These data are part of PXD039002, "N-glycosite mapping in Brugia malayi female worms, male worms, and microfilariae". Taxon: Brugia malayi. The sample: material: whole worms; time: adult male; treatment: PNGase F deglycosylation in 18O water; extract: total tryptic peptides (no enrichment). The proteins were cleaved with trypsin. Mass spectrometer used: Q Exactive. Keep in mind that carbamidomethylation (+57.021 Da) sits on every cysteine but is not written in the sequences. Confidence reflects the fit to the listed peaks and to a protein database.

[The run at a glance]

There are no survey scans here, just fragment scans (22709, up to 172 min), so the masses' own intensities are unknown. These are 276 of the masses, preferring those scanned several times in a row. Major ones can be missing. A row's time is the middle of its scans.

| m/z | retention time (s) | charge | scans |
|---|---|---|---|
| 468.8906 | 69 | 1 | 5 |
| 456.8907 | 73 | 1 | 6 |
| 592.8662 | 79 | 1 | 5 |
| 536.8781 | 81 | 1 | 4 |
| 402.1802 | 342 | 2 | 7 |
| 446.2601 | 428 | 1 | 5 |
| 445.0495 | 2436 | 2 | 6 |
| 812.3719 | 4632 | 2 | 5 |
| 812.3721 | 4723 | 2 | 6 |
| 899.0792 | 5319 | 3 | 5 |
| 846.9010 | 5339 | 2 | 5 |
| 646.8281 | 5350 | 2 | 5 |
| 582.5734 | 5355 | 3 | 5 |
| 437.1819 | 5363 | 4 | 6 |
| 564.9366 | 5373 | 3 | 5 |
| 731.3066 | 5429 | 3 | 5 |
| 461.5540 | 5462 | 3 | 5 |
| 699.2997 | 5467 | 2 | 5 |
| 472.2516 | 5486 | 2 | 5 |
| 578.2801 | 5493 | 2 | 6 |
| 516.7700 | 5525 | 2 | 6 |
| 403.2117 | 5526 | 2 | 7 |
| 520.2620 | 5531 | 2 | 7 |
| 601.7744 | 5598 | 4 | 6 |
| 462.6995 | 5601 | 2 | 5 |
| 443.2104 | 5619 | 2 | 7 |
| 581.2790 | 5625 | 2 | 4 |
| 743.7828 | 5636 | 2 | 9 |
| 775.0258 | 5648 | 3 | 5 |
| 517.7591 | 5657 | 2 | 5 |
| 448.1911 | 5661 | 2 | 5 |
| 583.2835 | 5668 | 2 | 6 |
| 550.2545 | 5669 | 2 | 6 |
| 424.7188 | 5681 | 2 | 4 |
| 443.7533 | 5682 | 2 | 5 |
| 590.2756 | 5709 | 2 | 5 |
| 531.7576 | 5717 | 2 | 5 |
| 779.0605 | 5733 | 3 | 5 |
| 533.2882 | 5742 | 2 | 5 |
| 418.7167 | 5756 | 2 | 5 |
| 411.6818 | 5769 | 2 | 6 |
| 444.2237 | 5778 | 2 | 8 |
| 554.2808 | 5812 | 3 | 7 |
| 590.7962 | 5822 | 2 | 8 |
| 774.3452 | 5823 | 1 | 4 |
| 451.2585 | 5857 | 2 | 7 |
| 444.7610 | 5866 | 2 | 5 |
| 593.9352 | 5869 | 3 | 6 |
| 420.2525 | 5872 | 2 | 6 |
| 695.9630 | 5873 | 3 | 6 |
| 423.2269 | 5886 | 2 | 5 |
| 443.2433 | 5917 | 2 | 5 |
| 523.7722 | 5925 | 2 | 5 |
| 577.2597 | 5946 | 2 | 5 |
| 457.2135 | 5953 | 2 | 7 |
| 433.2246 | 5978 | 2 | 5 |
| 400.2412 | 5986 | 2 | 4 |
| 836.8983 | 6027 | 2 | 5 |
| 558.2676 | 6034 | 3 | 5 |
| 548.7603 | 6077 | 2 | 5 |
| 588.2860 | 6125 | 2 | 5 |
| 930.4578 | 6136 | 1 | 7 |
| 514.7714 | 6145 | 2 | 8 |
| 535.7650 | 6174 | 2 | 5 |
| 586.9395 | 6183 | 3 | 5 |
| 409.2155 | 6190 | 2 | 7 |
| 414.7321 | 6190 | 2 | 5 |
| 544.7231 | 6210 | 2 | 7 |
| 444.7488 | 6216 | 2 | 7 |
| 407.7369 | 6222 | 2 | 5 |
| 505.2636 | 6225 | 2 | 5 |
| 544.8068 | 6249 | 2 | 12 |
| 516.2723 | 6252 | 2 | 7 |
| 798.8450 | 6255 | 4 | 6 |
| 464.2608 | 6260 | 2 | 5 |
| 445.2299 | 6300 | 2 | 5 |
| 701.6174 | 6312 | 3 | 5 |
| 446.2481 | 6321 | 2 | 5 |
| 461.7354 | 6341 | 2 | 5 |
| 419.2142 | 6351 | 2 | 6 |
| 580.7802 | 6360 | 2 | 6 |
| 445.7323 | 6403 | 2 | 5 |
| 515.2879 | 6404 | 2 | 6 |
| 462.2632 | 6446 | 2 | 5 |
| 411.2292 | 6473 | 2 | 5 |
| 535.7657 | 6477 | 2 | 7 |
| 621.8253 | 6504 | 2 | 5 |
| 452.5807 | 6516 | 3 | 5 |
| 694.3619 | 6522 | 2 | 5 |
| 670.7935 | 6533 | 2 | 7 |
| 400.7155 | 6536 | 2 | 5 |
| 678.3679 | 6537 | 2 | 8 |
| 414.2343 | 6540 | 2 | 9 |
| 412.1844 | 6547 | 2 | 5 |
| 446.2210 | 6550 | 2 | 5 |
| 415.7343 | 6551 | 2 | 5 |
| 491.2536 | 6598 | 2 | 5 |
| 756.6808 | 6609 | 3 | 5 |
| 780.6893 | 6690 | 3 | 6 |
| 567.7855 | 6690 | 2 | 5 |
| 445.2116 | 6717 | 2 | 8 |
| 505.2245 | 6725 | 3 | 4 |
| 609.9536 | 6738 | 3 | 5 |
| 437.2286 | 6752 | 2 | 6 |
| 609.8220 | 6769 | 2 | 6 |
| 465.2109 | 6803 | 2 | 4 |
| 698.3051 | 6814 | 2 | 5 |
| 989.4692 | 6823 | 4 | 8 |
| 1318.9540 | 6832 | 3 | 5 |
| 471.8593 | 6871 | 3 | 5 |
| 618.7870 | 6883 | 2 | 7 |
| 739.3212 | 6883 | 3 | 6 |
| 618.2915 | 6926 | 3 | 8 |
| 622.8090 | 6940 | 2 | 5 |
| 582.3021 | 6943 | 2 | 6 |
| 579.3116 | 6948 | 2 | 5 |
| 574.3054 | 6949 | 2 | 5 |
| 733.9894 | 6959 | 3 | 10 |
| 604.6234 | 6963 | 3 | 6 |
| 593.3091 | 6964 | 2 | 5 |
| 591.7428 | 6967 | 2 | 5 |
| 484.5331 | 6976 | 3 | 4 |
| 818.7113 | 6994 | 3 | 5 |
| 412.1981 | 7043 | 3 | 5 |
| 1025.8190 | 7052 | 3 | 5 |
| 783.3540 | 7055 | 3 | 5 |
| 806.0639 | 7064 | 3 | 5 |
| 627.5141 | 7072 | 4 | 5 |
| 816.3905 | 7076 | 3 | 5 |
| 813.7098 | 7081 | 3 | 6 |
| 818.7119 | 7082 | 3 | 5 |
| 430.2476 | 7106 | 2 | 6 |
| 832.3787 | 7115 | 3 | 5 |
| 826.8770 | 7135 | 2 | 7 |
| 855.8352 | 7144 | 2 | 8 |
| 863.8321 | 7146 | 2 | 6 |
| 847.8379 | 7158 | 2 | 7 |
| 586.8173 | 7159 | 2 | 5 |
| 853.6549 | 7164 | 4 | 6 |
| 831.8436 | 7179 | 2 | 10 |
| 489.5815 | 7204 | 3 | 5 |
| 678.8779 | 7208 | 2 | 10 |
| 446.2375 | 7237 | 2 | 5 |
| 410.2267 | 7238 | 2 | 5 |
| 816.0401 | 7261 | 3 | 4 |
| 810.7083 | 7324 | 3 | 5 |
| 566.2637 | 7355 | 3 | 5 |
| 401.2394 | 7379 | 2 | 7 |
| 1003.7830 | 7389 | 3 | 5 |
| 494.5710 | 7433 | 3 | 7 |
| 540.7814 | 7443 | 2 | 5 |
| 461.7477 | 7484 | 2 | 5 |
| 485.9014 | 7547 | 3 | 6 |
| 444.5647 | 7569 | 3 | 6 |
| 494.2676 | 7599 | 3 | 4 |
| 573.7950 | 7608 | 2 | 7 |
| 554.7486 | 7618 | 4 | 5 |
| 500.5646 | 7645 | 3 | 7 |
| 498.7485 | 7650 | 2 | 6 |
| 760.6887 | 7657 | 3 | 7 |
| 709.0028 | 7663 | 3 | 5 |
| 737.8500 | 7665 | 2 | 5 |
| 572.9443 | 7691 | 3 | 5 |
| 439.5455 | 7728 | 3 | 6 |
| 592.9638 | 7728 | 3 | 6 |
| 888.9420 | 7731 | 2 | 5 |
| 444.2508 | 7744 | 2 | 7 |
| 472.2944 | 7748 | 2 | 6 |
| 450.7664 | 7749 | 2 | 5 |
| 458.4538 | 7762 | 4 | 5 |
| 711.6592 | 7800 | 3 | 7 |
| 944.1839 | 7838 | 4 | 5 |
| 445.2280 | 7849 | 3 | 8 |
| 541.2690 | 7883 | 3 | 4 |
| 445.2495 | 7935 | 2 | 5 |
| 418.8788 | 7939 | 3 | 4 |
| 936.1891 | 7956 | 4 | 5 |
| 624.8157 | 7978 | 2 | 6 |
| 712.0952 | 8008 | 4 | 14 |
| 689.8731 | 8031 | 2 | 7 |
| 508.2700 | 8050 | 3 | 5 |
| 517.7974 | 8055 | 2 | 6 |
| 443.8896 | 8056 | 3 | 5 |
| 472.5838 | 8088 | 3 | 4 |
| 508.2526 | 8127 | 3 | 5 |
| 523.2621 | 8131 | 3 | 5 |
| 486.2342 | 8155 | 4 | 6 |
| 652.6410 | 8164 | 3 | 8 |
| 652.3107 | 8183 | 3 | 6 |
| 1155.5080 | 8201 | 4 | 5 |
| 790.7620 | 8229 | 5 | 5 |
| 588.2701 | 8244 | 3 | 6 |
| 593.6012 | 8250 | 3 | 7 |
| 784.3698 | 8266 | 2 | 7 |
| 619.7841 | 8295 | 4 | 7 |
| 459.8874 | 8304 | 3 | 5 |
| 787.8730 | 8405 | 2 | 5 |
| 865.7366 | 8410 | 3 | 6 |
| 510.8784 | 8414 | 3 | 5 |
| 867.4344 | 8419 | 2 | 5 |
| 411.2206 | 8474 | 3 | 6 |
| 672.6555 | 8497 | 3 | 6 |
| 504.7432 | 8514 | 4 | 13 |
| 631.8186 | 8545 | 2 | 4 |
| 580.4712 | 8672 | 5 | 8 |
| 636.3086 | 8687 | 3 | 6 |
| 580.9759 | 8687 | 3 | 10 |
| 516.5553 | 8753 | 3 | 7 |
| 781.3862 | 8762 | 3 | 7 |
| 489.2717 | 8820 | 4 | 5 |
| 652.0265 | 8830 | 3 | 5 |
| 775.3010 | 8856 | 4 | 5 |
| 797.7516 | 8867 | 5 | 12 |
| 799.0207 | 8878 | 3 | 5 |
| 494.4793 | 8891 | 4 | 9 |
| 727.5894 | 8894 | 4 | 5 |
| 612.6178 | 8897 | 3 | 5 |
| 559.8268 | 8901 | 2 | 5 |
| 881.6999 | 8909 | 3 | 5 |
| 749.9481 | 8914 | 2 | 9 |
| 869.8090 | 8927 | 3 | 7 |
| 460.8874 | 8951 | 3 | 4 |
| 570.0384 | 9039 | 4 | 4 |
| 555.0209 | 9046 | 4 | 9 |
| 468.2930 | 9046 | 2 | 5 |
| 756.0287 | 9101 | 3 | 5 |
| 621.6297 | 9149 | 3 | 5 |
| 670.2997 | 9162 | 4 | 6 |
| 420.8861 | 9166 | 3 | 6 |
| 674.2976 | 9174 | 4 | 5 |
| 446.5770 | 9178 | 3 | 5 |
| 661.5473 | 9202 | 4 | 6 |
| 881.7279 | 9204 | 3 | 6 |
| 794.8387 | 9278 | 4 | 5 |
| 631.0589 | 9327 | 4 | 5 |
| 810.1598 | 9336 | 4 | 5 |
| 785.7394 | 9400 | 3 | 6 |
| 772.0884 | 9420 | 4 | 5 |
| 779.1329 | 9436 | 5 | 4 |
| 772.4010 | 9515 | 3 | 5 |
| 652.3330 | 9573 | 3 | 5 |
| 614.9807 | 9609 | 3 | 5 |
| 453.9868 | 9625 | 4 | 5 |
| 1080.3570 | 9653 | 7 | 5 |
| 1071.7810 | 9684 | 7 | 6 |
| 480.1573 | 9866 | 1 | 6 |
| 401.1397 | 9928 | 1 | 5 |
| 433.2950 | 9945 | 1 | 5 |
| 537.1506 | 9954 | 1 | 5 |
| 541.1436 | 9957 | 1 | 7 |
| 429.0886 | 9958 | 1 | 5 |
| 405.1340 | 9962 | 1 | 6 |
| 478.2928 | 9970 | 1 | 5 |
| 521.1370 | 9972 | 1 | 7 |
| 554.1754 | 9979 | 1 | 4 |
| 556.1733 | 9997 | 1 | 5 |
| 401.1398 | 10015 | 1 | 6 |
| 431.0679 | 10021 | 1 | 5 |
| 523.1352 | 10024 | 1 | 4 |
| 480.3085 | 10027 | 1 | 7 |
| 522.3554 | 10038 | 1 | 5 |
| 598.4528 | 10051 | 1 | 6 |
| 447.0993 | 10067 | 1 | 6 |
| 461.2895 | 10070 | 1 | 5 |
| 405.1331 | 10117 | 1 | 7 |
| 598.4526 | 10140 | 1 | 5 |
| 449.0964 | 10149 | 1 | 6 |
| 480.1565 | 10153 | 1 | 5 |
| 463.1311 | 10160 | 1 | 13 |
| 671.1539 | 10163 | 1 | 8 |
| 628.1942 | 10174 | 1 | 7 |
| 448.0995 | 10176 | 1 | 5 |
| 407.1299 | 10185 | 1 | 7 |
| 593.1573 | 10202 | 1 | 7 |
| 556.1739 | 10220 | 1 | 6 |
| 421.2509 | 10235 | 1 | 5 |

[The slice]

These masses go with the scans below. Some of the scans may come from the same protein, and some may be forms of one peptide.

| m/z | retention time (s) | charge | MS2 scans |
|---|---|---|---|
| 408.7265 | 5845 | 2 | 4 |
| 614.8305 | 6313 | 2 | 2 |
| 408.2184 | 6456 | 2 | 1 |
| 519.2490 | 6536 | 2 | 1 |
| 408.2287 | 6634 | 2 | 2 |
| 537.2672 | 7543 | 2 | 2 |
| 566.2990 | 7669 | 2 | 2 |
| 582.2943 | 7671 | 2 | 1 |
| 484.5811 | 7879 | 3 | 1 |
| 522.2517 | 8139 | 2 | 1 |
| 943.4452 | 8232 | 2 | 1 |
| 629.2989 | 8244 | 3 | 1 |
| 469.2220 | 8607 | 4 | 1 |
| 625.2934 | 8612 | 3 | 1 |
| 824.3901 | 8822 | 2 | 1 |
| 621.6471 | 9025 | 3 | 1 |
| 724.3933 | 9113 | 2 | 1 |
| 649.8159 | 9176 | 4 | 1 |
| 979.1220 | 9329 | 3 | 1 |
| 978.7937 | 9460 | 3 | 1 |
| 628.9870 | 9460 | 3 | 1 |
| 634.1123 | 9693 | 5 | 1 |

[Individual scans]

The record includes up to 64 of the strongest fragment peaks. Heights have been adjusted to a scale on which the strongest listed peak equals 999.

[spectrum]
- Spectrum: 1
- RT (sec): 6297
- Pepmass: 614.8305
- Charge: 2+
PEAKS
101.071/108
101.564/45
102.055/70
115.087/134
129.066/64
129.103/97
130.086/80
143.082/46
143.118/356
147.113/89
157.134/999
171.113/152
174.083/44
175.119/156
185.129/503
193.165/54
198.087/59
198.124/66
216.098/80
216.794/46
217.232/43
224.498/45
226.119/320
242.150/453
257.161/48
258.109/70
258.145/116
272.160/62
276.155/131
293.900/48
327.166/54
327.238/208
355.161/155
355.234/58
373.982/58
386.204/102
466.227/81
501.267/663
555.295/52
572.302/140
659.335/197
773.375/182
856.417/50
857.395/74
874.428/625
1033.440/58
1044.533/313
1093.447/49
Annotation: {"147.11": "y1+", "276.16": "y2+", "501.27": "y4+", "572.30": "y5+", "659.34": "y6+", "773.38": "y7+", "874.43": "y8+", "1044.53": "y10+", "185.13": "b2+", "242.15": "b3+", "355.23": "b4+", "129.10": "y1-H2O+", "130.09": "y1-NH3+", "258.15": "y2-H2O+", "386.20": "y3-H2O+", "856.42": "y8-H2O+", "857.40": "y8-NH3+", "157.13": "a2+", "327.24": "a4+", "143.12": "internal IG-CO", "171.11": "internal IG", "198.09": "internal TN-H2O", "198.12": "internal PQ-CO", "216.10": "internal TN", "226.12": "internal PQ", "258.11": "internal QE", "272.16": "internal GIT", "355.16": "internal PQE", "101.07": "immonium Q", "102.06": "immonium E"}
Peptide matches: {"AIGITNSAPQEK": "high"}

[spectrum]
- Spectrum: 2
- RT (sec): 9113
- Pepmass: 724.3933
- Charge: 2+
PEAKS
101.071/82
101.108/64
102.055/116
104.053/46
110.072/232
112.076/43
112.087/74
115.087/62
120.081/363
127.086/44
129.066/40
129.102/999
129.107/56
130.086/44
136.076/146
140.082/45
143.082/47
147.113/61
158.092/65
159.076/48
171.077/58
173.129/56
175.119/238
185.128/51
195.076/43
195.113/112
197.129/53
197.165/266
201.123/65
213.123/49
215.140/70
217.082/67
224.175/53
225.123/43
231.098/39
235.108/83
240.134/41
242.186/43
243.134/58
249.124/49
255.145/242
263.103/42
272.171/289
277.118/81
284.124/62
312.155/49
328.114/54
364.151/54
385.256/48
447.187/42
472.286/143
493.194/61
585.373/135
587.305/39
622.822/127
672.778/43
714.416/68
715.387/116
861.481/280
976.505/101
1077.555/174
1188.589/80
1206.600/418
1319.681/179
Annotation: {"175.12": "y1+", "272.17": "y2+", "385.26": "y3+", "585.37": "y5+", "714.42": "y6+", "861.48": "y7+", "1077.56": "y9+", "1206.60": "y10+", "1319.68": "y11+", "242.19": "b2+", "587.31": "b5+", "976.51": "b8+", "158.09": "y1-NH3+", "255.15": "y2-NH3+", "1188.59": "y10-H2O+", "224.18": "b2-H2O+", "101.11": "a1+", "715.39": "parent-H2O++", "173.13": "internal IS-CO", "201.12": "internal IS", "215.14": "internal IE-CO", "217.08": "internal TD", "225.12": "internal IE-H2O", "231.10": "internal ET", "235.11": "internal DF-CO", "243.13": "internal IE", "249.12": "internal FE-CO", "263.10": "internal DF", "277.12": "internal FE", "364.15": "internal TDF", "493.19": "internal ETDF", "102.06": "immonium E", "112.09": "immonium R-NH3", "120.08": "immonium F"}
Peptide matches: {"KIETDFEISIPR": "high"}

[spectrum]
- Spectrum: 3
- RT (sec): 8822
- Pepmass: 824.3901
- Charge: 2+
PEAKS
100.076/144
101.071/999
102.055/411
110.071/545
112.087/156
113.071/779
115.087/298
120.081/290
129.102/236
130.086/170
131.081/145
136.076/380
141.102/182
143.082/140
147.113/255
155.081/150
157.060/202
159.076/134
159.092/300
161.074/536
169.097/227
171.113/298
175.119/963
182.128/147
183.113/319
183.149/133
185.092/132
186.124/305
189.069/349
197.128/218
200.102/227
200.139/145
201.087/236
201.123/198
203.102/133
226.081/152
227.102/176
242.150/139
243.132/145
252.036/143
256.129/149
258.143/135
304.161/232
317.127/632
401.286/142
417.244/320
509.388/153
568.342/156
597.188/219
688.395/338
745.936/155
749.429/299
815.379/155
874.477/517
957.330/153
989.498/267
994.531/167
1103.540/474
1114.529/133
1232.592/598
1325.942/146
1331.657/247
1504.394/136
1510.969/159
Annotation: {"175.12": "y1+", "304.16": "y2+", "417.24": "y3+", "688.40": "y6+", "874.48": "y7+", "989.50": "y8+", "1103.54": "y9+", "1232.59": "y10+", "1331.66": "y11+", "189.07": "b2+", "317.13": "b3+", "161.07": "a2+", "815.38": "parent-H2O++", "101.07": "immonium Q", "102.06": "immonium E", "112.09": "immonium R-NH3", "159.09": "immonium W"}
Peptide matches: {"GMQVENDWSAILER": "high"}

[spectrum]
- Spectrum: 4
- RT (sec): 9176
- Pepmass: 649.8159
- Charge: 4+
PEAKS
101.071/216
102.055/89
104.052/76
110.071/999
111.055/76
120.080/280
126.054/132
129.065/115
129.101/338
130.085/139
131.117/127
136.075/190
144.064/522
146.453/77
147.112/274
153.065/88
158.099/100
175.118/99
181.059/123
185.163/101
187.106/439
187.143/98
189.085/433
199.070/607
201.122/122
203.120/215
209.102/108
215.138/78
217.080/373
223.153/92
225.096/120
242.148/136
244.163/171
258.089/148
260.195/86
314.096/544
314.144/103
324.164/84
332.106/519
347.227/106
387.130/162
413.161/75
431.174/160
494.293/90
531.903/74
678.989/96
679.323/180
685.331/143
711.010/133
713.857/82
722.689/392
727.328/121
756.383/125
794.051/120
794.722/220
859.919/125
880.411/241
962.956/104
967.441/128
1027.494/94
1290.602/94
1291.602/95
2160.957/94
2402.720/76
Annotation: {"147.11": "y1+", "260.20": "y2+", "347.23": "y3+", "494.29": "y4+", "880.41": "y7+", "967.44": "y8+", "1290.60": "y11+", "962.96": "y17++", "722.69": "y19+++", "794.05": "y21+++", "217.08": "b2+", "332.11": "b3+", "431.17": "b4+", "129.10": "y1-H2O+", "130.09": "y1-NH3+", "199.07": "b2-H2O+", "314.10": "b3-H2O+", "413.16": "b4-H2O+", "189.09": "a2+", "187.11": "internal SV", "201.12": "internal IS", "209.10": "internal AH", "225.10": "internal HS", "242.15": "internal IQ", "258.09": "internal PC", "314.14": "internal QNA", "324.16": "internal SVH", "387.13": "internal PCE", "101.07": "immonium Q", "102.06": "immonium E", "110.07": "immonium H", "120.08": "immonium F", "1291.60": "y11+ M+1"}
Peptide matches: {"DTDVIQNAQAHISVHSPCEFSLK": "high"}

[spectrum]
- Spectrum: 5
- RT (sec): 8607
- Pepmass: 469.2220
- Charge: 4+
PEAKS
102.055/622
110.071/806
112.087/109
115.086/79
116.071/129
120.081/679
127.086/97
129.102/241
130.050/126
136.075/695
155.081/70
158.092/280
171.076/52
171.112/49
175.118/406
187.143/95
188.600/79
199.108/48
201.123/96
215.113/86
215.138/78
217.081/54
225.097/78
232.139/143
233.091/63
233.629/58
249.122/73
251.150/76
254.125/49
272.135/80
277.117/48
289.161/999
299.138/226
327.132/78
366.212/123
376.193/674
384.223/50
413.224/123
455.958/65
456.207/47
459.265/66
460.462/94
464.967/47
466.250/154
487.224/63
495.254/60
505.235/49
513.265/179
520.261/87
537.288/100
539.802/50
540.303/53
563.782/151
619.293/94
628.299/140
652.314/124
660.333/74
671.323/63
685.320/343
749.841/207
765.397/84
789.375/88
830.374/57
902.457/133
Annotation: {"175.12": "y1+", "232.14": "y2+", "289.16": "y3+", "376.19": "y4+", "188.60": "y4++", "505.24": "y5+", "384.22": "b4+", "513.27": "b5+", "660.33": "b6+", "789.38": "b7+", "902.46": "b8+", "520.26": "b9++", "563.78": "b10++", "628.30": "b11++", "685.32": "b12++", "749.84": "b13++", "158.09": "y1-NH3+", "215.11": "y2-NH3+", "272.14": "y3-NH3+", "487.22": "y5-H2O+", "366.21": "b4-H2O+", "495.25": "b5-H2O+", "619.29": "b11-H2O++", "464.97": "parent-NH3++++", "127.09": "internal GP-CO", "155.08": "internal GP", "171.11": "internal PT-CO", "199.11": "internal PT", "217.08": "internal SE", "225.10": "internal HS", "249.12": "internal EF-CO", "251.15": "internal IH", "277.12": "internal EF", "102.06": "immonium E", "110.07": "immonium H", "112.09": "immonium R-NH3", "120.08": "immonium F"}
Peptide matches: {"KGPTEFEIHSENESGGR": "high"}

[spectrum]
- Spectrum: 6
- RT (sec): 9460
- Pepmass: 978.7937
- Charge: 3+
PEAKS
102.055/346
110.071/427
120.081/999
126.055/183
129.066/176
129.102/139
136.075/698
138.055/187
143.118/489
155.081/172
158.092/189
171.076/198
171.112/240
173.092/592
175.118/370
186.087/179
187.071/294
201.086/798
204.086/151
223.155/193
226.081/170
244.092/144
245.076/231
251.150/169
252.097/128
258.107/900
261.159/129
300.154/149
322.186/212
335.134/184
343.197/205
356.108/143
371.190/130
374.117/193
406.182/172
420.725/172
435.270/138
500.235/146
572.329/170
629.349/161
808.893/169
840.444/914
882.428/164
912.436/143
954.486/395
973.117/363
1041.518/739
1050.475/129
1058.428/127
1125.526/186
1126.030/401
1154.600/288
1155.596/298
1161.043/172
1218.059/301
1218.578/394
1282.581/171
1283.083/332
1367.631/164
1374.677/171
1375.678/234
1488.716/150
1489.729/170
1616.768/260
Annotation: {"175.12": "y1+", "322.19": "y2+", "435.27": "y3+", "572.33": "y4+", "629.35": "y5+", "840.44": "y7+", "420.73": "y7++", "954.49": "y8+", "1041.52": "y9+", "1154.60": "y10+", "1374.68": "y12+", "1488.72": "y13+", "1616.77": "y15+", "808.89": "y15++", "882.43": "y16++", "1125.53": "y20++", "1161.04": "y21++", "1218.06": "y22++", "1282.58": "y23++", "1367.63": "y25++", "201.09": "b2+", "258.11": "b3+", "371.19": "b4+", "500.24": "b5+", "1058.43": "b10+", "158.09": "y1-NH3+", "173.09": "a2+", "343.20": "a4+", "973.12": "parent-NH3+++", "129.07": "internal GA", "143.12": "internal GL-CO", "171.11": "internal GL", "186.09": "internal NA", "187.07": "internal EG", "223.16": "internal HI-CO", "226.08": "internal EN-H2O", "244.09": "internal EN", "245.08": "internal DE", "251.15": "internal HI", "261.16": "internal LF", "300.15": "internal EGL", "335.13": "internal NGY", "356.11": "internal DEE-H2O", "374.12": "internal DEE", "406.18": "internal PNGH", "102.06": "immonium E", "110.07": "immonium H", "120.08": "immonium F", "136.08": "immonium Y", "1126.03": "y20++ M+1", "1155.60": "y10+ M+1", "1283.08": "y23++ M+1", "1375.68": "y12+ M+1", "1489.73": "y13+ M+1"}
Peptide matches: {"AEGLENADEELFGANGYISNPNGHIFR": "high"}

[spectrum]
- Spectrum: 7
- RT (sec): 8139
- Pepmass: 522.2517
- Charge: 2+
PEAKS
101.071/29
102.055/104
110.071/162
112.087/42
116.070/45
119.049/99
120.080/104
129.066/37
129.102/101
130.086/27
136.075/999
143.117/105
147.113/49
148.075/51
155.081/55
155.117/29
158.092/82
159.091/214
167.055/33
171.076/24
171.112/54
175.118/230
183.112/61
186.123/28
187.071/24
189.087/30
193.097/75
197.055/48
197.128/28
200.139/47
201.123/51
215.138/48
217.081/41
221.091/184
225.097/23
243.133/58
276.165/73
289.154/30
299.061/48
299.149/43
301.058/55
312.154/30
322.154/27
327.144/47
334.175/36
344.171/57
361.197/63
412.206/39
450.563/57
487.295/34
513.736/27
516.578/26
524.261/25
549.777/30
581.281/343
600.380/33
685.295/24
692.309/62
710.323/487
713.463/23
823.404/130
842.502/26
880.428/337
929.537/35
Annotation: {"175.12": "y1+", "361.20": "y2+", "524.26": "y3+", "581.28": "y4+", "710.32": "y5+", "823.40": "y6+", "412.21": "y6++", "880.43": "y7+", "221.09": "b2+", "334.18": "b3+", "158.09": "y1-NH3+", "344.17": "y2-NH3+", "692.31": "y5-H2O+", "193.10": "a2+", "513.74": "parent-NH3++", "143.12": "internal GI-CO", "171.11": "internal GI", "187.07": "internal EG", "215.14": "internal IE-CO", "243.13": "internal IE", "102.06": "immonium E", "112.09": "immonium R-NH3", "136.08": "immonium Y", "159.09": "immonium W"}
Peptide matches: {"YGIEGYWR": "high"}

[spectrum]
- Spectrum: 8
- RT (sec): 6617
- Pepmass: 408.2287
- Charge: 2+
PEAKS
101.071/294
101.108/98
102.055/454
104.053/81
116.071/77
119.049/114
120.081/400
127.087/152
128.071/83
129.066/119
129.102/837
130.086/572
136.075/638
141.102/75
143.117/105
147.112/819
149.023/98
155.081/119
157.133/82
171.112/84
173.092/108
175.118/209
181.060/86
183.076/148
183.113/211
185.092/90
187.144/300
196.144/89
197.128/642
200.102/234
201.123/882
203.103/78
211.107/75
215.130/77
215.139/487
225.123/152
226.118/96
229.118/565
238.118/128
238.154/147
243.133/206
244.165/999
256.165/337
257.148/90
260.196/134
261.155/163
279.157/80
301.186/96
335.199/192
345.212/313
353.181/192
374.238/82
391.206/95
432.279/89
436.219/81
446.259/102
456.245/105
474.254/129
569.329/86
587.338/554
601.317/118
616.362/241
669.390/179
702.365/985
Annotation: {"147.11": "y1+", "244.17": "y2+", "345.21": "y3+", "474.25": "y4+", "587.34": "y5+", "702.37": "y6+", "229.12": "b2+", "129.10": "y1-H2O+", "130.09": "y1-NH3+", "456.25": "y4-H2O+", "569.33": "y5-H2O+", "211.11": "b2-H2O+", "201.12": "a2+", "101.11": "immonium K", "102.06": "immonium E"}
Peptide matches: {"IDIETPK": "high"}

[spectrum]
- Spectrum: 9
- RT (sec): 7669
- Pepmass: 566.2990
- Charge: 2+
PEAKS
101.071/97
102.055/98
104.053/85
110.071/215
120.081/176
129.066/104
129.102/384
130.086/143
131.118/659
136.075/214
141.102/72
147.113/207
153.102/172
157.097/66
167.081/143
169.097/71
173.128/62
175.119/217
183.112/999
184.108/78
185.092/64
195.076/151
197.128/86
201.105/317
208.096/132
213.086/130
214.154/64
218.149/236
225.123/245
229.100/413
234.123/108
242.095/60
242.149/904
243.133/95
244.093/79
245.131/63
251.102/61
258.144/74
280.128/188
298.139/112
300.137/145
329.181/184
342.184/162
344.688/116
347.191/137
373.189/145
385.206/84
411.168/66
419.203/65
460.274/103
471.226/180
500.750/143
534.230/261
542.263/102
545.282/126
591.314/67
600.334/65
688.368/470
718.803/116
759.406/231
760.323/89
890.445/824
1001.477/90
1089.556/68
Annotation: {"147.11": "y1+", "218.15": "y2+", "347.19": "y3+", "460.27": "y4+", "591.31": "y5+", "688.37": "y6+", "344.69": "y6++", "759.41": "y7+", "890.45": "y8+", "242.15": "b2+", "373.19": "b3+", "129.10": "y1-H2O+", "130.09": "y1-NH3+", "329.18": "y3-H2O+", "1001.48": "y9-NH3+", "500.75": "y9-H2O++", "225.12": "b2-NH3+", "214.15": "a2+", "300.14": "internal MAP", "342.18": "internal PMI", "471.23": "internal PMIE", "542.26": "internal PMIEA", "101.07": "immonium Q", "102.06": "immonium E", "104.05": "immonium M"}
Peptide matches: {"IQMAPMIEAK": "high"}

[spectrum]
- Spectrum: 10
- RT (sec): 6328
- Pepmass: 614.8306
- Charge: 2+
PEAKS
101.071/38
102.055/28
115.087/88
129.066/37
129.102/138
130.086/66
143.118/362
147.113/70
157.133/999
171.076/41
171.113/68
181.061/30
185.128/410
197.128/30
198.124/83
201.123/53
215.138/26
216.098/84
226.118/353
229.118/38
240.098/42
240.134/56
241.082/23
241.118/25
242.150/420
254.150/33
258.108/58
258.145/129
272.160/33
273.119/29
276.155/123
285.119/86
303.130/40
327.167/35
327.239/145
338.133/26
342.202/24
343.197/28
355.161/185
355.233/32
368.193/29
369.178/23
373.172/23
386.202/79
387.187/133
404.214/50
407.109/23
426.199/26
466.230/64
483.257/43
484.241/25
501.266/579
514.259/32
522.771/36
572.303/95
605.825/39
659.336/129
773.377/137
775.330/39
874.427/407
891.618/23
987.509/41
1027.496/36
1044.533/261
The same precursor as scan 1. The peaks in common include that scan's y1+, y2+, y4+, y5+, y6+, y7+, y8+ and y10+.
Annotation: {"147.11": "y1+", "276.16": "y2+", "404.21": "y3+", "501.27": "y4+", "572.30": "y5+", "659.34": "y6+", "773.38": "y7+", "874.43": "y8+", "987.51": "y9+", "1044.53": "y10+", "522.77": "y10++", "185.13": "b2+", "242.15": "b3+", "355.23": "b4+", "129.10": "y1-H2O+", "130.09": "y1-NH3+", "258.15": "y2-H2O+", "386.20": "y3-H2O+", "483.26": "y4-H2O+", "484.24": "y4-NH3+", "1027.50": "y10-NH3+", "514.26": "y10-NH3++", "157.13": "a2+", "327.24": "a4+", "605.83": "parent-H2O++", "143.12": "internal IG-CO", "171.11": "internal IG", "197.13": "internal IT-H2O", "198.12": "internal PQ-CO", "215.14": "internal IT", "216.10": "internal TN", "226.12": "internal PQ", "240.10": "internal QE-H2O", "254.15": "internal GIT-H2O", "258.11": "internal QE", "272.16": "internal GIT", "273.12": "internal NSA", "285.12": "internal TNS-H2O", "303.13": "internal TNS", "355.16": "internal PQE", "426.20": "internal APQE", "101.07": "immonium Q", "102.06": "immonium E"}
Peptide matches: {"AIGITNSAPQEK": "high"}

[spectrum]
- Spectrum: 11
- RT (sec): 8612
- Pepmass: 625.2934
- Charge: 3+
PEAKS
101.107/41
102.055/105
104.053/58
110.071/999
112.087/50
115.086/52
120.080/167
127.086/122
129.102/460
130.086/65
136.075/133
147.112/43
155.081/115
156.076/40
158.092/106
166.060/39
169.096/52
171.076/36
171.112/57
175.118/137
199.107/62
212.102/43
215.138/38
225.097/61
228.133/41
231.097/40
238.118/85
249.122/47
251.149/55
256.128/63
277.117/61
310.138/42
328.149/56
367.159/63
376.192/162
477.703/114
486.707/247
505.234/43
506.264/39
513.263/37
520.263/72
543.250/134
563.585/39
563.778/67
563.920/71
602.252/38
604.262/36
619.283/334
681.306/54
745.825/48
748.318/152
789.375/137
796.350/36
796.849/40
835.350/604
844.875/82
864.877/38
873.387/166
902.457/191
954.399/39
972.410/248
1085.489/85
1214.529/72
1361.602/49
The same neutral mass as scan 5, at another charge and at about the same time. Recurring here: that scan's b5+, b7+, b8+, b9++, b10++, y1+, y4+ and y5+.
Annotation: {"175.12": "y1+", "376.19": "y4+", "505.23": "y5+", "619.28": "y6+", "310.14": "y6++", "748.32": "y7+", "835.35": "y8+", "972.41": "y9+", "486.71": "y9++", "1085.49": "y10+", "543.25": "y10++", "1214.53": "y11+", "1361.60": "y12+", "681.31": "y12++", "745.83": "y13++", "796.35": "y14++", "844.88": "y15++", "563.59": "y15+++", "873.39": "y16++", "513.26": "b5+", "789.38": "b7+", "902.46": "b8+", "520.26": "b9++", "563.78": "b10++", "158.09": "y1-NH3+", "602.25": "y6-NH3+", "954.40": "y9-H2O+", "477.70": "y9-H2O++", "864.88": "y16-NH3++", "169.10": "b2-NH3+", "101.11": "a1+", "127.09": "internal GP-CO", "155.08": "internal GP", "171.11": "internal PT-CO", "199.11": "internal PT", "225.10": "internal HS", "231.10": "internal TE", "238.12": "internal GPT-H2O", "249.12": "internal EF-CO", "251.15": "internal IH", "256.13": "internal GPT", "277.12": "internal EF", "328.15": "internal PTE", "604.26": "internal PTEFE", "102.06": "immonium E", "110.07": "immonium H", "112.09": "immonium R-NH3", "120.08": "immonium F", "563.92": "y15+++ M+1", "796.85": "y14++ M+1"}
Peptide matches: {"KGPTEFEIHSENESGGR": "high"}

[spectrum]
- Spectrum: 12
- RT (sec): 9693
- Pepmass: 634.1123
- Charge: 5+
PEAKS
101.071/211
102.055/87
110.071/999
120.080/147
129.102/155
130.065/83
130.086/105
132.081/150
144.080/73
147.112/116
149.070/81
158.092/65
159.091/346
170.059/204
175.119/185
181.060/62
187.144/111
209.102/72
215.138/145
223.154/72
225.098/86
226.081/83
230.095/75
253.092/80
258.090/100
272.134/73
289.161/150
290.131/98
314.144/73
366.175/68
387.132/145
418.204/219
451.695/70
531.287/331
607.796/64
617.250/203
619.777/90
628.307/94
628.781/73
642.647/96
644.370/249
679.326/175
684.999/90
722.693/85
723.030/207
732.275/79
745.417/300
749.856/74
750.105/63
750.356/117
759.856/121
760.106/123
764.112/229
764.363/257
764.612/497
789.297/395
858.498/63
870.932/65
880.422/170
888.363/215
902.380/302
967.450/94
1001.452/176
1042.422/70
Relative to scan 4, the neutral mass is about 570.29 Da heavier. Recurring here: scan 4's y1+, y7+, y8+ and y19+++. Moved by the same mass: scan 4's b3+ to 902.38 (b8+ here), b4+ to 1001.45 (b9+ here).
Annotation: {"147.11": "y1+", "880.42": "y7+", "967.45": "y8+", "685.00": "y18+++", "722.69": "y19+++", "902.38": "b8+", "451.70": "b8++", "1001.45": "b9+", "129.10": "y1-H2O+", "130.09": "y1-NH3+", "314.14": "internal QNA", "387.13": "internal PCE", "101.07": "immonium Q", "102.06": "immonium E", "110.07": "immonium H", "120.08": "immonium F", "723.03": "y19+++ M+1"}
Peptide matches: {"IGDERDTDVIQNAQAHISVHSPCEFSLK": "low"}
Probably co-isolated: WMLDHEETLTLLENR/3 at m/z 633.98, with y1+ 175.12, y2+ 289.16, y3+ 418.20, y4+ 531.29, y5+ 644.37, y6+ 745.42, y7+ 858.50, b8+ 1042.42

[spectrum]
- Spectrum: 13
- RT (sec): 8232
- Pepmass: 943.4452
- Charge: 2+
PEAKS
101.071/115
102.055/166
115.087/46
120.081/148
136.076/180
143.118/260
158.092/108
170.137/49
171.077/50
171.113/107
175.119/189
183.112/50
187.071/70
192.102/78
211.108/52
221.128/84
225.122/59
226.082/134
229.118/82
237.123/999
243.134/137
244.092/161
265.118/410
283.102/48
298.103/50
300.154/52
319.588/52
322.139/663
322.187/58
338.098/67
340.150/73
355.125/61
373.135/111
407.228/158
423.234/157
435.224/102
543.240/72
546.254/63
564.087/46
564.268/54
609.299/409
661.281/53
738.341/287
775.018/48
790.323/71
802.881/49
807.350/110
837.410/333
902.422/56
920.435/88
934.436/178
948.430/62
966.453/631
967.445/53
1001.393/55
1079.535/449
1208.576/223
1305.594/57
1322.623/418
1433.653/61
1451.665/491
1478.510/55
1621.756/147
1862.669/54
Annotation: {"175.12": "y1+", "322.19": "y2+", "423.23": "y3+", "609.30": "y5+", "738.34": "y6+", "837.41": "y7+", "966.45": "y8+", "1079.54": "y9+", "1208.58": "y10+", "1322.62": "y11+", "1451.67": "y12+", "1621.76": "y14+", "265.12": "b2+", "322.14": "b3+", "435.22": "b4+", "564.27": "b5+", "807.35": "b7+", "920.44": "b8+", "158.09": "y1-NH3+", "1305.59": "y11-NH3+", "1433.65": "y12-H2O+", "802.88": "y14-NH3++", "546.25": "b5-H2O+", "661.28": "b6-NH3+", "790.32": "b7-NH3+", "902.42": "b8-H2O+", "237.12": "a2+", "407.23": "a4+", "934.44": "parent-H2O++", "143.12": "internal GI-CO", "171.11": "internal GI", "187.07": "internal EG", "211.11": "internal EV-H2O", "225.12": "internal IE-H2O", "226.08": "internal EN-H2O", "229.12": "internal EV", "243.13": "internal IE", "244.09": "internal EN", "300.15": "internal GIE", "355.13": "internal ENE-H2O", "373.14": "internal ENE", "102.06": "immonium E", "120.08": "immonium F", "136.08": "immonium Y"}
Peptide matches: {"TYGIENEIEVEGETFR": "high"}

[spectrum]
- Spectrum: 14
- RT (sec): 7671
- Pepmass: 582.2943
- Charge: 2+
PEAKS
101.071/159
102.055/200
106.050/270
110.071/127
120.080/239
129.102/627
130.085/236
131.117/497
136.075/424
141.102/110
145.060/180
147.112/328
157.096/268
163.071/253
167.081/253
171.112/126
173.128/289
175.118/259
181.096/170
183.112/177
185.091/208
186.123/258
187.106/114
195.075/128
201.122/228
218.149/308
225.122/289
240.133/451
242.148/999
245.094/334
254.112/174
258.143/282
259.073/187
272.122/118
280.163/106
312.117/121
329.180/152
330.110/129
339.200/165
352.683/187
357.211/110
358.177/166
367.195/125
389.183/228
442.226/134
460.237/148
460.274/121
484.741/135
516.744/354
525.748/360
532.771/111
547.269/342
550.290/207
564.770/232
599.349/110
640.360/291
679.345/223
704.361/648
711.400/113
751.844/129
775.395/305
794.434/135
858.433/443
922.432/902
Compared with scan 9, this peptide measures about 31.99 Da heavier. The peaks in common include that scan's b2+, y1+, y2+ and y4+. Moved by the same mass: scan 9's y8+ to 922.43.
Annotation: {"147.11": "y1+", "218.15": "y2+", "460.27": "y4+", "704.36": "y6+", "352.68": "y6++", "775.40": "y7+", "922.43": "y8+", "525.75": "y9++", "242.15": "b2+", "389.18": "b3+", "129.10": "y1-H2O+", "130.09": "y1-NH3+", "201.12": "y2-NH3+", "329.18": "y3-H2O+", "640.36": "y6-CH4SO+", "711.40": "y7-CH4SO+", "858.43": "y8-CH4SO+", "516.74": "y9-H2O++", "225.12": "b2-NH3+", "550.29": "parent-CH4SO++", "358.18": "internal PM[+15.9949]I", "101.07": "immonium Q", "102.06": "immonium E"}
Peptide matches: {"IQM[+15.9949]APM[+15.9949]IEAK": "high"}
Probably co-isolated: GVTVLFSPSIGS/2 at m/z 582.32, with y1+ 106.05, b2+ 157.10, y2+ 163.07, b3+ 258.14, b4+ 357.21, y5+ 460.24, y6+ 547.27

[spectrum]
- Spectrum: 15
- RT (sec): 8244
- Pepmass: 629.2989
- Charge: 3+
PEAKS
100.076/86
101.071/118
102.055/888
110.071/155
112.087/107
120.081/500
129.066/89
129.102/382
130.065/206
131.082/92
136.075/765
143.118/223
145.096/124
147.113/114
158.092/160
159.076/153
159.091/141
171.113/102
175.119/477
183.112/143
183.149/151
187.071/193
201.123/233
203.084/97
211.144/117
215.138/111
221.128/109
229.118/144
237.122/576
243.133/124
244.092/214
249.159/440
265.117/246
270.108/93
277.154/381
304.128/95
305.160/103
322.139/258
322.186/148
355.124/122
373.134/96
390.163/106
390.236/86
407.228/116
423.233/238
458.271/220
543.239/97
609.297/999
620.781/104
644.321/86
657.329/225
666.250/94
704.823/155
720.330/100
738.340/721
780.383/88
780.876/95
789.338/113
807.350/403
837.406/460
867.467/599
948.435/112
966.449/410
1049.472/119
Same neutral mass as scan 13, at another charge and at about the same time. Recurring here: that scan's b7+, y1+, y2+, y3+, y5+, y6+, y7+ and y8+.
Annotation: {"175.12": "y1+", "322.19": "y2+", "423.23": "y3+", "609.30": "y5+", "738.34": "y6+", "837.41": "y7+", "966.45": "y8+", "265.12": "b2+", "322.14": "b3+", "807.35": "b7+", "1049.47": "b9+", "158.09": "y1-NH3+", "305.16": "y2-NH3+", "720.33": "y6-H2O+", "948.44": "y8-H2O+", "304.13": "b3-H2O+", "789.34": "b7-H2O+", "237.12": "a2+", "143.12": "internal GI-CO", "159.08": "internal EG-CO", "171.11": "internal GI", "187.07": "internal EG", "201.12": "internal EV-CO", "215.14": "internal IE-CO", "229.12": "internal EV", "243.13": "internal IE", "244.09": "internal EN", "355.12": "internal ENE-H2O", "373.13": "internal ENE", "102.06": "immonium E", "112.09": "immonium R-NH3", "120.08": "immonium F", "136.08": "immonium Y"}
Peptide matches: {"TYGIENEIEVEGETFR": "high"}

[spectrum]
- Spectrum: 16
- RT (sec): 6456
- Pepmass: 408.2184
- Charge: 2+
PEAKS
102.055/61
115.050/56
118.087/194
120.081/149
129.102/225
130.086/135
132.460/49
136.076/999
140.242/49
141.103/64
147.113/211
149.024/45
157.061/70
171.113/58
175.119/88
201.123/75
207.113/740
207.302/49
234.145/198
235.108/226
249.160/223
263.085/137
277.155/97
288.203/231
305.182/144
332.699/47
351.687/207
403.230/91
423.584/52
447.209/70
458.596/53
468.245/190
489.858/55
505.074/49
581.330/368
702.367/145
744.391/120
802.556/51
Annotation: {"147.11": "y1+", "234.15": "y2+", "305.18": "y3+", "468.25": "y4+", "581.33": "y5+", "744.39": "y6+", "235.11": "b2+", "129.10": "y1-H2O+", "130.09": "y1-NH3+", "207.11": "a2+", "249.16": "internal YI-CO", "277.16": "internal YI", "136.08": "immonium Y"}
Peptide matches: {"AYIYASK": "high"}

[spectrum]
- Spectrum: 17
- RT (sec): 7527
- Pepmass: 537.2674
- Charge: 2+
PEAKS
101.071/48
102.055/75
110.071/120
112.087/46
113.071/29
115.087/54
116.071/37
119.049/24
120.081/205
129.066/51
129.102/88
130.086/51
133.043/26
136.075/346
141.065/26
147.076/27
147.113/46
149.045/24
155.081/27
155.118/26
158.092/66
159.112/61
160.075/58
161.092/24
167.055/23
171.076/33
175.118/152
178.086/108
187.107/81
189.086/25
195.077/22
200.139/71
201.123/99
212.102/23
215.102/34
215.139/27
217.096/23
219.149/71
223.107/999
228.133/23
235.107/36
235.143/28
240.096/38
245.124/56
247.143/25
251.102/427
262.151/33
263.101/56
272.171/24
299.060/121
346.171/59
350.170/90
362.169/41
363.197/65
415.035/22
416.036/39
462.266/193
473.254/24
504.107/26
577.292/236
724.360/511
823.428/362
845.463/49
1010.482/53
Annotation: {"175.12": "y1+", "262.15": "y2+", "363.20": "y3+", "462.27": "y4+", "577.29": "y5+", "724.36": "y6+", "823.43": "y7+", "251.10": "b2+", "350.17": "b3+", "158.09": "y1-NH3+", "245.12": "y2-NH3+", "346.17": "y3-NH3+", "223.11": "a2+", "161.09": "internal TS-CO", "171.08": "internal TS-H2O", "187.11": "internal DV-CO", "189.09": "internal TS", "201.12": "internal VT", "215.10": "internal DV", "219.15": "internal VF-CO", "235.11": "internal FD-CO", "247.14": "internal VF", "263.10": "internal FD", "362.17": "internal VFD", "112.09": "immonium R-NH3", "120.08": "immonium F", "136.08": "immonium Y"}
Peptide matches: {"SYVFDVTSR": "high"}

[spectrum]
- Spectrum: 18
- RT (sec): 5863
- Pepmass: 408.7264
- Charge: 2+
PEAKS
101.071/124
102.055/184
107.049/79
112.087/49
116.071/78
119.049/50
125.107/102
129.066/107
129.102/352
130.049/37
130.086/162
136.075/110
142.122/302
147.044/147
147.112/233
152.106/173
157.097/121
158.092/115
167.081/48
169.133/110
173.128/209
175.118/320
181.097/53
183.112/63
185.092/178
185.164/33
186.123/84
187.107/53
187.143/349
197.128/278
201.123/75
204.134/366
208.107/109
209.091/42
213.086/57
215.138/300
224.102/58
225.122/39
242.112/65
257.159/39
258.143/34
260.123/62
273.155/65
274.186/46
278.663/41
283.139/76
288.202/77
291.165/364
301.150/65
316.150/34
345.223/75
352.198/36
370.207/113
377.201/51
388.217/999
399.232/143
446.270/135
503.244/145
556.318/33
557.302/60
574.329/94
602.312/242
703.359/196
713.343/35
Annotation: {"147.11": "y1+", "204.13": "y2+", "291.17": "y3+", "388.22": "y4+", "503.24": "y5+", "602.31": "y6+", "703.36": "y7+", "215.14": "b2+", "129.10": "y1-H2O+", "130.09": "y1-NH3+", "186.12": "y2-H2O+", "187.11": "y2-NH3+", "273.16": "y3-H2O+", "370.21": "y4-H2O+", "197.13": "b2-H2O+", "187.14": "a2+", "157.10": "internal PS-CO", "167.08": "internal PS-H2O", "173.13": "internal TV-CO", "183.11": "internal TV-H2O", "185.09": "internal PS", "201.12": "internal TV", "213.09": "internal DP", "224.10": "internal PSG-H2O", "242.11": "internal PSG", "316.15": "internal TVD"}
Peptide matches: {"LTVDPSGK": "high"}

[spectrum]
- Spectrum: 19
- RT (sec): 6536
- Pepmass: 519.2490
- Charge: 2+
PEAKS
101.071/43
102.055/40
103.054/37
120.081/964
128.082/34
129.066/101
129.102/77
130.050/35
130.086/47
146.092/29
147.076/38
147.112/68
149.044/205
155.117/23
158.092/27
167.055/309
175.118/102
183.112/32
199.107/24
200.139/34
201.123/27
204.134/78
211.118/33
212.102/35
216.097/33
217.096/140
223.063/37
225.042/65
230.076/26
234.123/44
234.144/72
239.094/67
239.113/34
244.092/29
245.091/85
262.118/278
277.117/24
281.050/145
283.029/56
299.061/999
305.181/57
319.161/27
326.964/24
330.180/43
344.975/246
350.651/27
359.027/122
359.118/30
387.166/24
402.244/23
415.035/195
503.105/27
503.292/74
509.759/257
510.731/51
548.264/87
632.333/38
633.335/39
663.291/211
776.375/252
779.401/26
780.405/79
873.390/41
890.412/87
Annotation: {"147.11": "y1+", "234.14": "y2+", "305.18": "y3+", "548.26": "y5+", "663.29": "y6+", "776.38": "y7+", "890.41": "y8+", "262.12": "b2+", "129.10": "y1-H2O+", "130.09": "y1-NH3+", "245.09": "b2-NH3+", "234.12": "a2+", "510.73": "parent-NH3++", "359.12": "internal DNE", "102.06": "immonium E", "120.08": "immonium F"}
Peptide matches: {"FNIDNEASK": "high"}

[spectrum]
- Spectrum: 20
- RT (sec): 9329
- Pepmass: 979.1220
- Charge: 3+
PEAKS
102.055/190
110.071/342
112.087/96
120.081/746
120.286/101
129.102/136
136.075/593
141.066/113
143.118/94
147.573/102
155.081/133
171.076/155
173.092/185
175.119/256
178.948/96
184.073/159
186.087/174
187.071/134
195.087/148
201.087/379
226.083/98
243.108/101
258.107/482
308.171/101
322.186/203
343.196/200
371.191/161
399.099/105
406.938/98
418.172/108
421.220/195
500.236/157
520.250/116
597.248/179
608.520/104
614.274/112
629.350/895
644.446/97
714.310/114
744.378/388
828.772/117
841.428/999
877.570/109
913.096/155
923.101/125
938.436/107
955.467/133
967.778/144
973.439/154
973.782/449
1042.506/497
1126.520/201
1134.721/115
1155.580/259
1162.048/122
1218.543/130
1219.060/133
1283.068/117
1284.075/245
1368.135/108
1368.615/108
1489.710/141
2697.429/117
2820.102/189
Compared with scan 6, the neutral mass is about 0.98 Da heavier. The peaks in common include that scan's b2+, b3+, b4+, b5+, y1+, y2+ and y5+. Moved by the same mass, divided by the ion's charge: that scan's y7+ to 841.43, y7++ to 421.22, y8+ to 955.47, y9+ to 1042.51, y10+ to 1155.58.
Annotation: {"175.12": "y1+", "322.19": "y2+", "629.35": "y5+", "744.38": "y6+", "841.43": "y7+", "421.22": "y7++", "955.47": "y8+", "1042.51": "y9+", "1155.58": "y10+", "1489.71": "y13+", "1218.54": "y22++", "1283.07": "y23++", "1368.14": "y25++", "201.09": "b2+", "258.11": "b3+", "371.19": "b4+", "500.24": "b5+", "614.27": "b6+", "938.44": "y8-NH3+", "597.25": "b6-NH3+", "173.09": "a2+", "343.20": "a4+", "973.44": "parent-NH3+++", "186.09": "internal NA", "187.07": "internal EG", "195.09": "internal GH", "243.11": "internal GAN", "308.17": "internal GHI", "520.25": "internal PN[+0.9840]GHI", "102.06": "immonium E", "110.07": "immonium H", "112.09": "immonium R-NH3", "120.08": "immonium F", "136.08": "immonium Y", "973.78": "parent-NH3+++ M+1"}
Peptide matches: {"AEGLENADEELFGANGYISNPN[+0.9840]GHIFR": "high"}

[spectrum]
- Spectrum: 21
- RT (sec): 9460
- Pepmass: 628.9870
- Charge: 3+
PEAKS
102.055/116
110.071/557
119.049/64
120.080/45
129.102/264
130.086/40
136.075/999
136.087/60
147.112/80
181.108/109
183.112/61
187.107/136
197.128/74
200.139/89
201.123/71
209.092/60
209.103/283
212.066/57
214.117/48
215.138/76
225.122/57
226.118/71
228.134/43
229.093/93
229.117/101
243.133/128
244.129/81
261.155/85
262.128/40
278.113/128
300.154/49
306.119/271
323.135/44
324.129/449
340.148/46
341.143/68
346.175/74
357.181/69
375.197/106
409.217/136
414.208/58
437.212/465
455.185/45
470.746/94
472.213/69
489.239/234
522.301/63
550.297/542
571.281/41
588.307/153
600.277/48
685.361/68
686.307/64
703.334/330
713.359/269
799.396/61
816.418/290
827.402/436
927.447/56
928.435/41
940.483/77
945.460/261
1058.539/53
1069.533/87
Annotation: {"147.11": "y1+", "261.16": "y2+", "375.20": "y3+", "489.24": "y4+", "588.31": "y5+", "703.33": "y6+", "816.42": "y7+", "945.46": "y8+", "1058.54": "y9+", "209.10": "b2+", "324.13": "b3+", "437.21": "b4+", "550.30": "b5+", "713.36": "b6+", "357.18": "b6++", "827.40": "b7+", "414.21": "b7++", "940.48": "b8+", "470.75": "b8++", "1069.53": "b9+", "129.10": "y1-H2O+", "130.09": "y1-NH3+", "244.13": "y2-NH3+", "472.21": "y4-NH3+", "571.28": "y5-NH3+", "686.31": "y6-NH3+", "799.40": "y7-NH3+", "927.45": "y8-H2O+", "928.44": "y8-NH3+", "306.12": "b3-H2O+", "181.11": "a2+", "409.22": "a4+", "522.30": "a5+", "685.36": "a6+", "200.14": "internal NL-CO", "201.12": "internal DI-CO", "214.12": "internal VN", "215.14": "internal LE-CO", "225.12": "internal LE-H2O", "228.13": "internal NL", "229.09": "internal NN", "229.12": "internal DI", "243.13": "internal LE", "278.11": "internal YN", "300.15": "internal ADI", "102.06": "immonium E", "110.07": "immonium H", "136.08": "immonium Y"}
Peptide matches: {"HADILYNLELDVNNNK": "high"}

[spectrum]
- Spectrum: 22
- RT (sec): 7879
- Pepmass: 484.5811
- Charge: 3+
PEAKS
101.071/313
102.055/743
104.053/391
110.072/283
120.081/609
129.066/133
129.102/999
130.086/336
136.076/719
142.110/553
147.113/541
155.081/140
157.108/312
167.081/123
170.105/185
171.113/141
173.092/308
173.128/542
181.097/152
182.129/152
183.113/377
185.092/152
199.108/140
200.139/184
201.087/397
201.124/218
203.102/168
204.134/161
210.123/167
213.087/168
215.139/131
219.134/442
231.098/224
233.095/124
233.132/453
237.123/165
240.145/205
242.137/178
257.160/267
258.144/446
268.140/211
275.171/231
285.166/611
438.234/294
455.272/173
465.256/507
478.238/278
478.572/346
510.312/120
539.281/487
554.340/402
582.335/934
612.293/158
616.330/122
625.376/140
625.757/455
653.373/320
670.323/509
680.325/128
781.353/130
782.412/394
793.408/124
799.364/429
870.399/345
Annotation: {"147.11": "y1+", "275.17": "y2+", "438.23": "y3+", "539.28": "y4+", "670.32": "y5+", "799.36": "y6+", "870.40": "y7+", "285.17": "b2+", "242.14": "b4++", "582.34": "b5+", "653.37": "b6+", "782.41": "b7+", "129.10": "y1-H2O+", "130.09": "y1-NH3+", "257.16": "y2-H2O+", "258.14": "y2-NH3+", "781.35": "y6-H2O+", "268.14": "b2-NH3+", "465.26": "b4-H2O+", "233.13": "b4-H2O++", "554.34": "a5+", "625.38": "a6+", "171.11": "internal VA", "173.09": "internal AE-CO", "173.13": "internal TV-CO", "181.10": "internal PT-H2O", "183.11": "internal TV-H2O", "199.11": "internal PT", "201.09": "internal AE", "201.12": "internal TV", "233.10": "internal MT", "101.07": "immonium Q", "102.06": "immonium E", "104.05": "immonium M", "136.08": "immonium Y"}
Peptide matches: {"RQPTVAEMTYQK": "high"}

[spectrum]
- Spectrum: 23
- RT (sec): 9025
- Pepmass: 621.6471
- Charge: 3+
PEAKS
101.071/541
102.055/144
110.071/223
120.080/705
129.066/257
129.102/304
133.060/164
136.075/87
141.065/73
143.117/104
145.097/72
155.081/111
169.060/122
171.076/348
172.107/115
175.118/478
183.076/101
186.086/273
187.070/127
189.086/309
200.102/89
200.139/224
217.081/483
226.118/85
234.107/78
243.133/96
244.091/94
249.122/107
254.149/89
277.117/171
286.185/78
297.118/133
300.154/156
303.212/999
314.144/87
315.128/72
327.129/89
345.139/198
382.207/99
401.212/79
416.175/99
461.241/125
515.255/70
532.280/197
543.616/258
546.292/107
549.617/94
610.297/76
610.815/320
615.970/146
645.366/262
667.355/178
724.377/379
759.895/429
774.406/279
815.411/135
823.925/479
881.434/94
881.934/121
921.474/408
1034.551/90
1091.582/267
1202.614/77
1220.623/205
Annotation: {"175.12": "y1+", "303.21": "y2+", "532.28": "y4+", "645.37": "y5+", "774.41": "y6+", "921.47": "y7+", "461.24": "y7++", "1034.55": "y8+", "1091.58": "y9+", "546.29": "y9++", "1220.62": "y10+", "610.82": "y10++", "667.36": "y11++", "724.38": "y12++", "759.90": "y13++", "823.93": "y14++", "549.62": "y14+++", "881.43": "y15++", "217.08": "b2+", "345.14": "b3+", "416.18": "b4+", "286.19": "y2-NH3+", "401.21": "y3-NH3+", "515.26": "y4-NH3+", "1202.61": "y10-H2O+", "815.41": "y14-NH3++", "327.13": "b3-H2O+", "189.09": "a2+", "615.97": "parent-NH3+++", "169.06": "internal EG-H2O", "172.11": "internal QA-CO", "186.09": "internal AN", "187.07": "internal EG", "200.10": "internal QA", "243.13": "internal IE", "244.09": "internal DQ", "249.12": "internal FE-CO", "277.12": "internal FE", "300.15": "internal IEG", "314.14": "internal QAN", "315.13": "internal DQA", "101.07": "immonium Q", "102.06": "immonium E", "120.08": "immonium F", "881.93": "y15++ M+1"}
Peptide matches: {"TDQANIEGLFEINDKR": "high"}

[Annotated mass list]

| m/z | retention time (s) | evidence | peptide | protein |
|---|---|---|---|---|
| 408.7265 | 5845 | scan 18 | LTVDPSGK | Vitellogenin domain-containing protein (A0A4E9FEZ1) |
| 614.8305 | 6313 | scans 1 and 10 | AIGITNSAPQEK | Vitellogenin domain-containing protein (A0A4E9FEZ1) |
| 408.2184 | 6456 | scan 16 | AYIYASK | Vitellogenin domain-containing protein (A0A4E9FEZ1) |
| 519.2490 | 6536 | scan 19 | FNIDNEASK | Vitellogenin domain-containing protein (A0A4E9FEZ1) |
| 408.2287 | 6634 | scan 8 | IDIETPK | Vitellogenin domain-containing protein (A0A4E9FEZ1) |
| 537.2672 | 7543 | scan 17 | SYVFDVTSR | Vitellogenin domain-containing protein (A0A4E9FEZ1) |
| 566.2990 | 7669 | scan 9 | IQMAPMIEAK | Vitellogenin domain-containing protein (A0A4E9FEZ1) |
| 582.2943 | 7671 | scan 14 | IQM[+15.9949]APM[+15.9949]IEAK | Vitellogenin domain-containing protein (A0A4E9FEZ1) |
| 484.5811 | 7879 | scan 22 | RQPTVAEMTYQK | Vitellogenin domain-containing protein (A0A4E9FEZ1) |
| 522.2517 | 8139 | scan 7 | YGIEGYWR | Vitellogenin domain-containing protein (A0A4E9FEZ1) |
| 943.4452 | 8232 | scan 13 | TYGIENEIEVEGETFR | Vitellogenin domain-containing protein (A0A4E9FEZ1) |
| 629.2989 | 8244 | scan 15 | TYGIENEIEVEGETFR | Vitellogenin domain-containing protein (A0A4E9FEZ1) |
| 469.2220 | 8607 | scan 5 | KGPTEFEIHSENESGGR | Vitellogenin domain-containing protein (A0A4E9FEZ1) |
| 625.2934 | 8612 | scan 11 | KGPTEFEIHSENESGGR | Vitellogenin domain-containing protein (A0A4E9FEZ1) |
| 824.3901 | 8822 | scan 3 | GMQVENDWSAILER | Vitellogenin domain-containing protein (A0A4E9FEZ1) |
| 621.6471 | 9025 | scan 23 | TDQANIEGLFEINDKR | Vitellogenin domain-containing protein (A0A4E9FEZ1) |
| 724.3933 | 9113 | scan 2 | KIETDFEISIPR | Vitellogenin domain-containing protein (A0A4E9FEZ1) |
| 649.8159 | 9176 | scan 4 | DTDVIQNAQAHISVHSPCEFSLK | Vitellogenin domain-containing protein (A0A4E9FEZ1) |
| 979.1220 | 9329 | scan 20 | AEGLENADEELFGANGYISNPN[+0.9840]GHIFR | Vitellogenin domain-containing protein (A0A4E9FEZ1) |
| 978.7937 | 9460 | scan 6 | AEGLENADEELFGANGYISNPNGHIFR | Vitellogenin domain-containing protein (A0A4E9FEZ1) |
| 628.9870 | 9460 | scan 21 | HADILYNLELDVNNNK | Vitellogenin domain-containing protein (A0A4E9FEZ1) |
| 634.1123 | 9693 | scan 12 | IGDERDTDVIQNAQAHISVHSPCEFSLK (uncertain) | Vitellogenin domain-containing protein (A0A4E9FEZ1), if the peptide is right |

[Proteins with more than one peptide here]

- Scans 1, 2, 3, 4, 5, 6, 7, 8, 9, 10, 11, 13, 14, 15, 16, 17, 18, 19, 20, 21, 22 and 23: 17 peptides of Vitellogenin domain-containing protein (Bm14109, A0A4E9FEZ1). These scans cover residues 52-60, 70-92, 100-113, 209-218, 261-272, 653-679, 977-988, 1253-1259, 1560-1583, 1593-1599, 1776-1784, 1793-1808, 1829-1845, 1889-1896, 1899-1914 and 1951-1962 of its 3125 residues. Scan 12 may belong here too.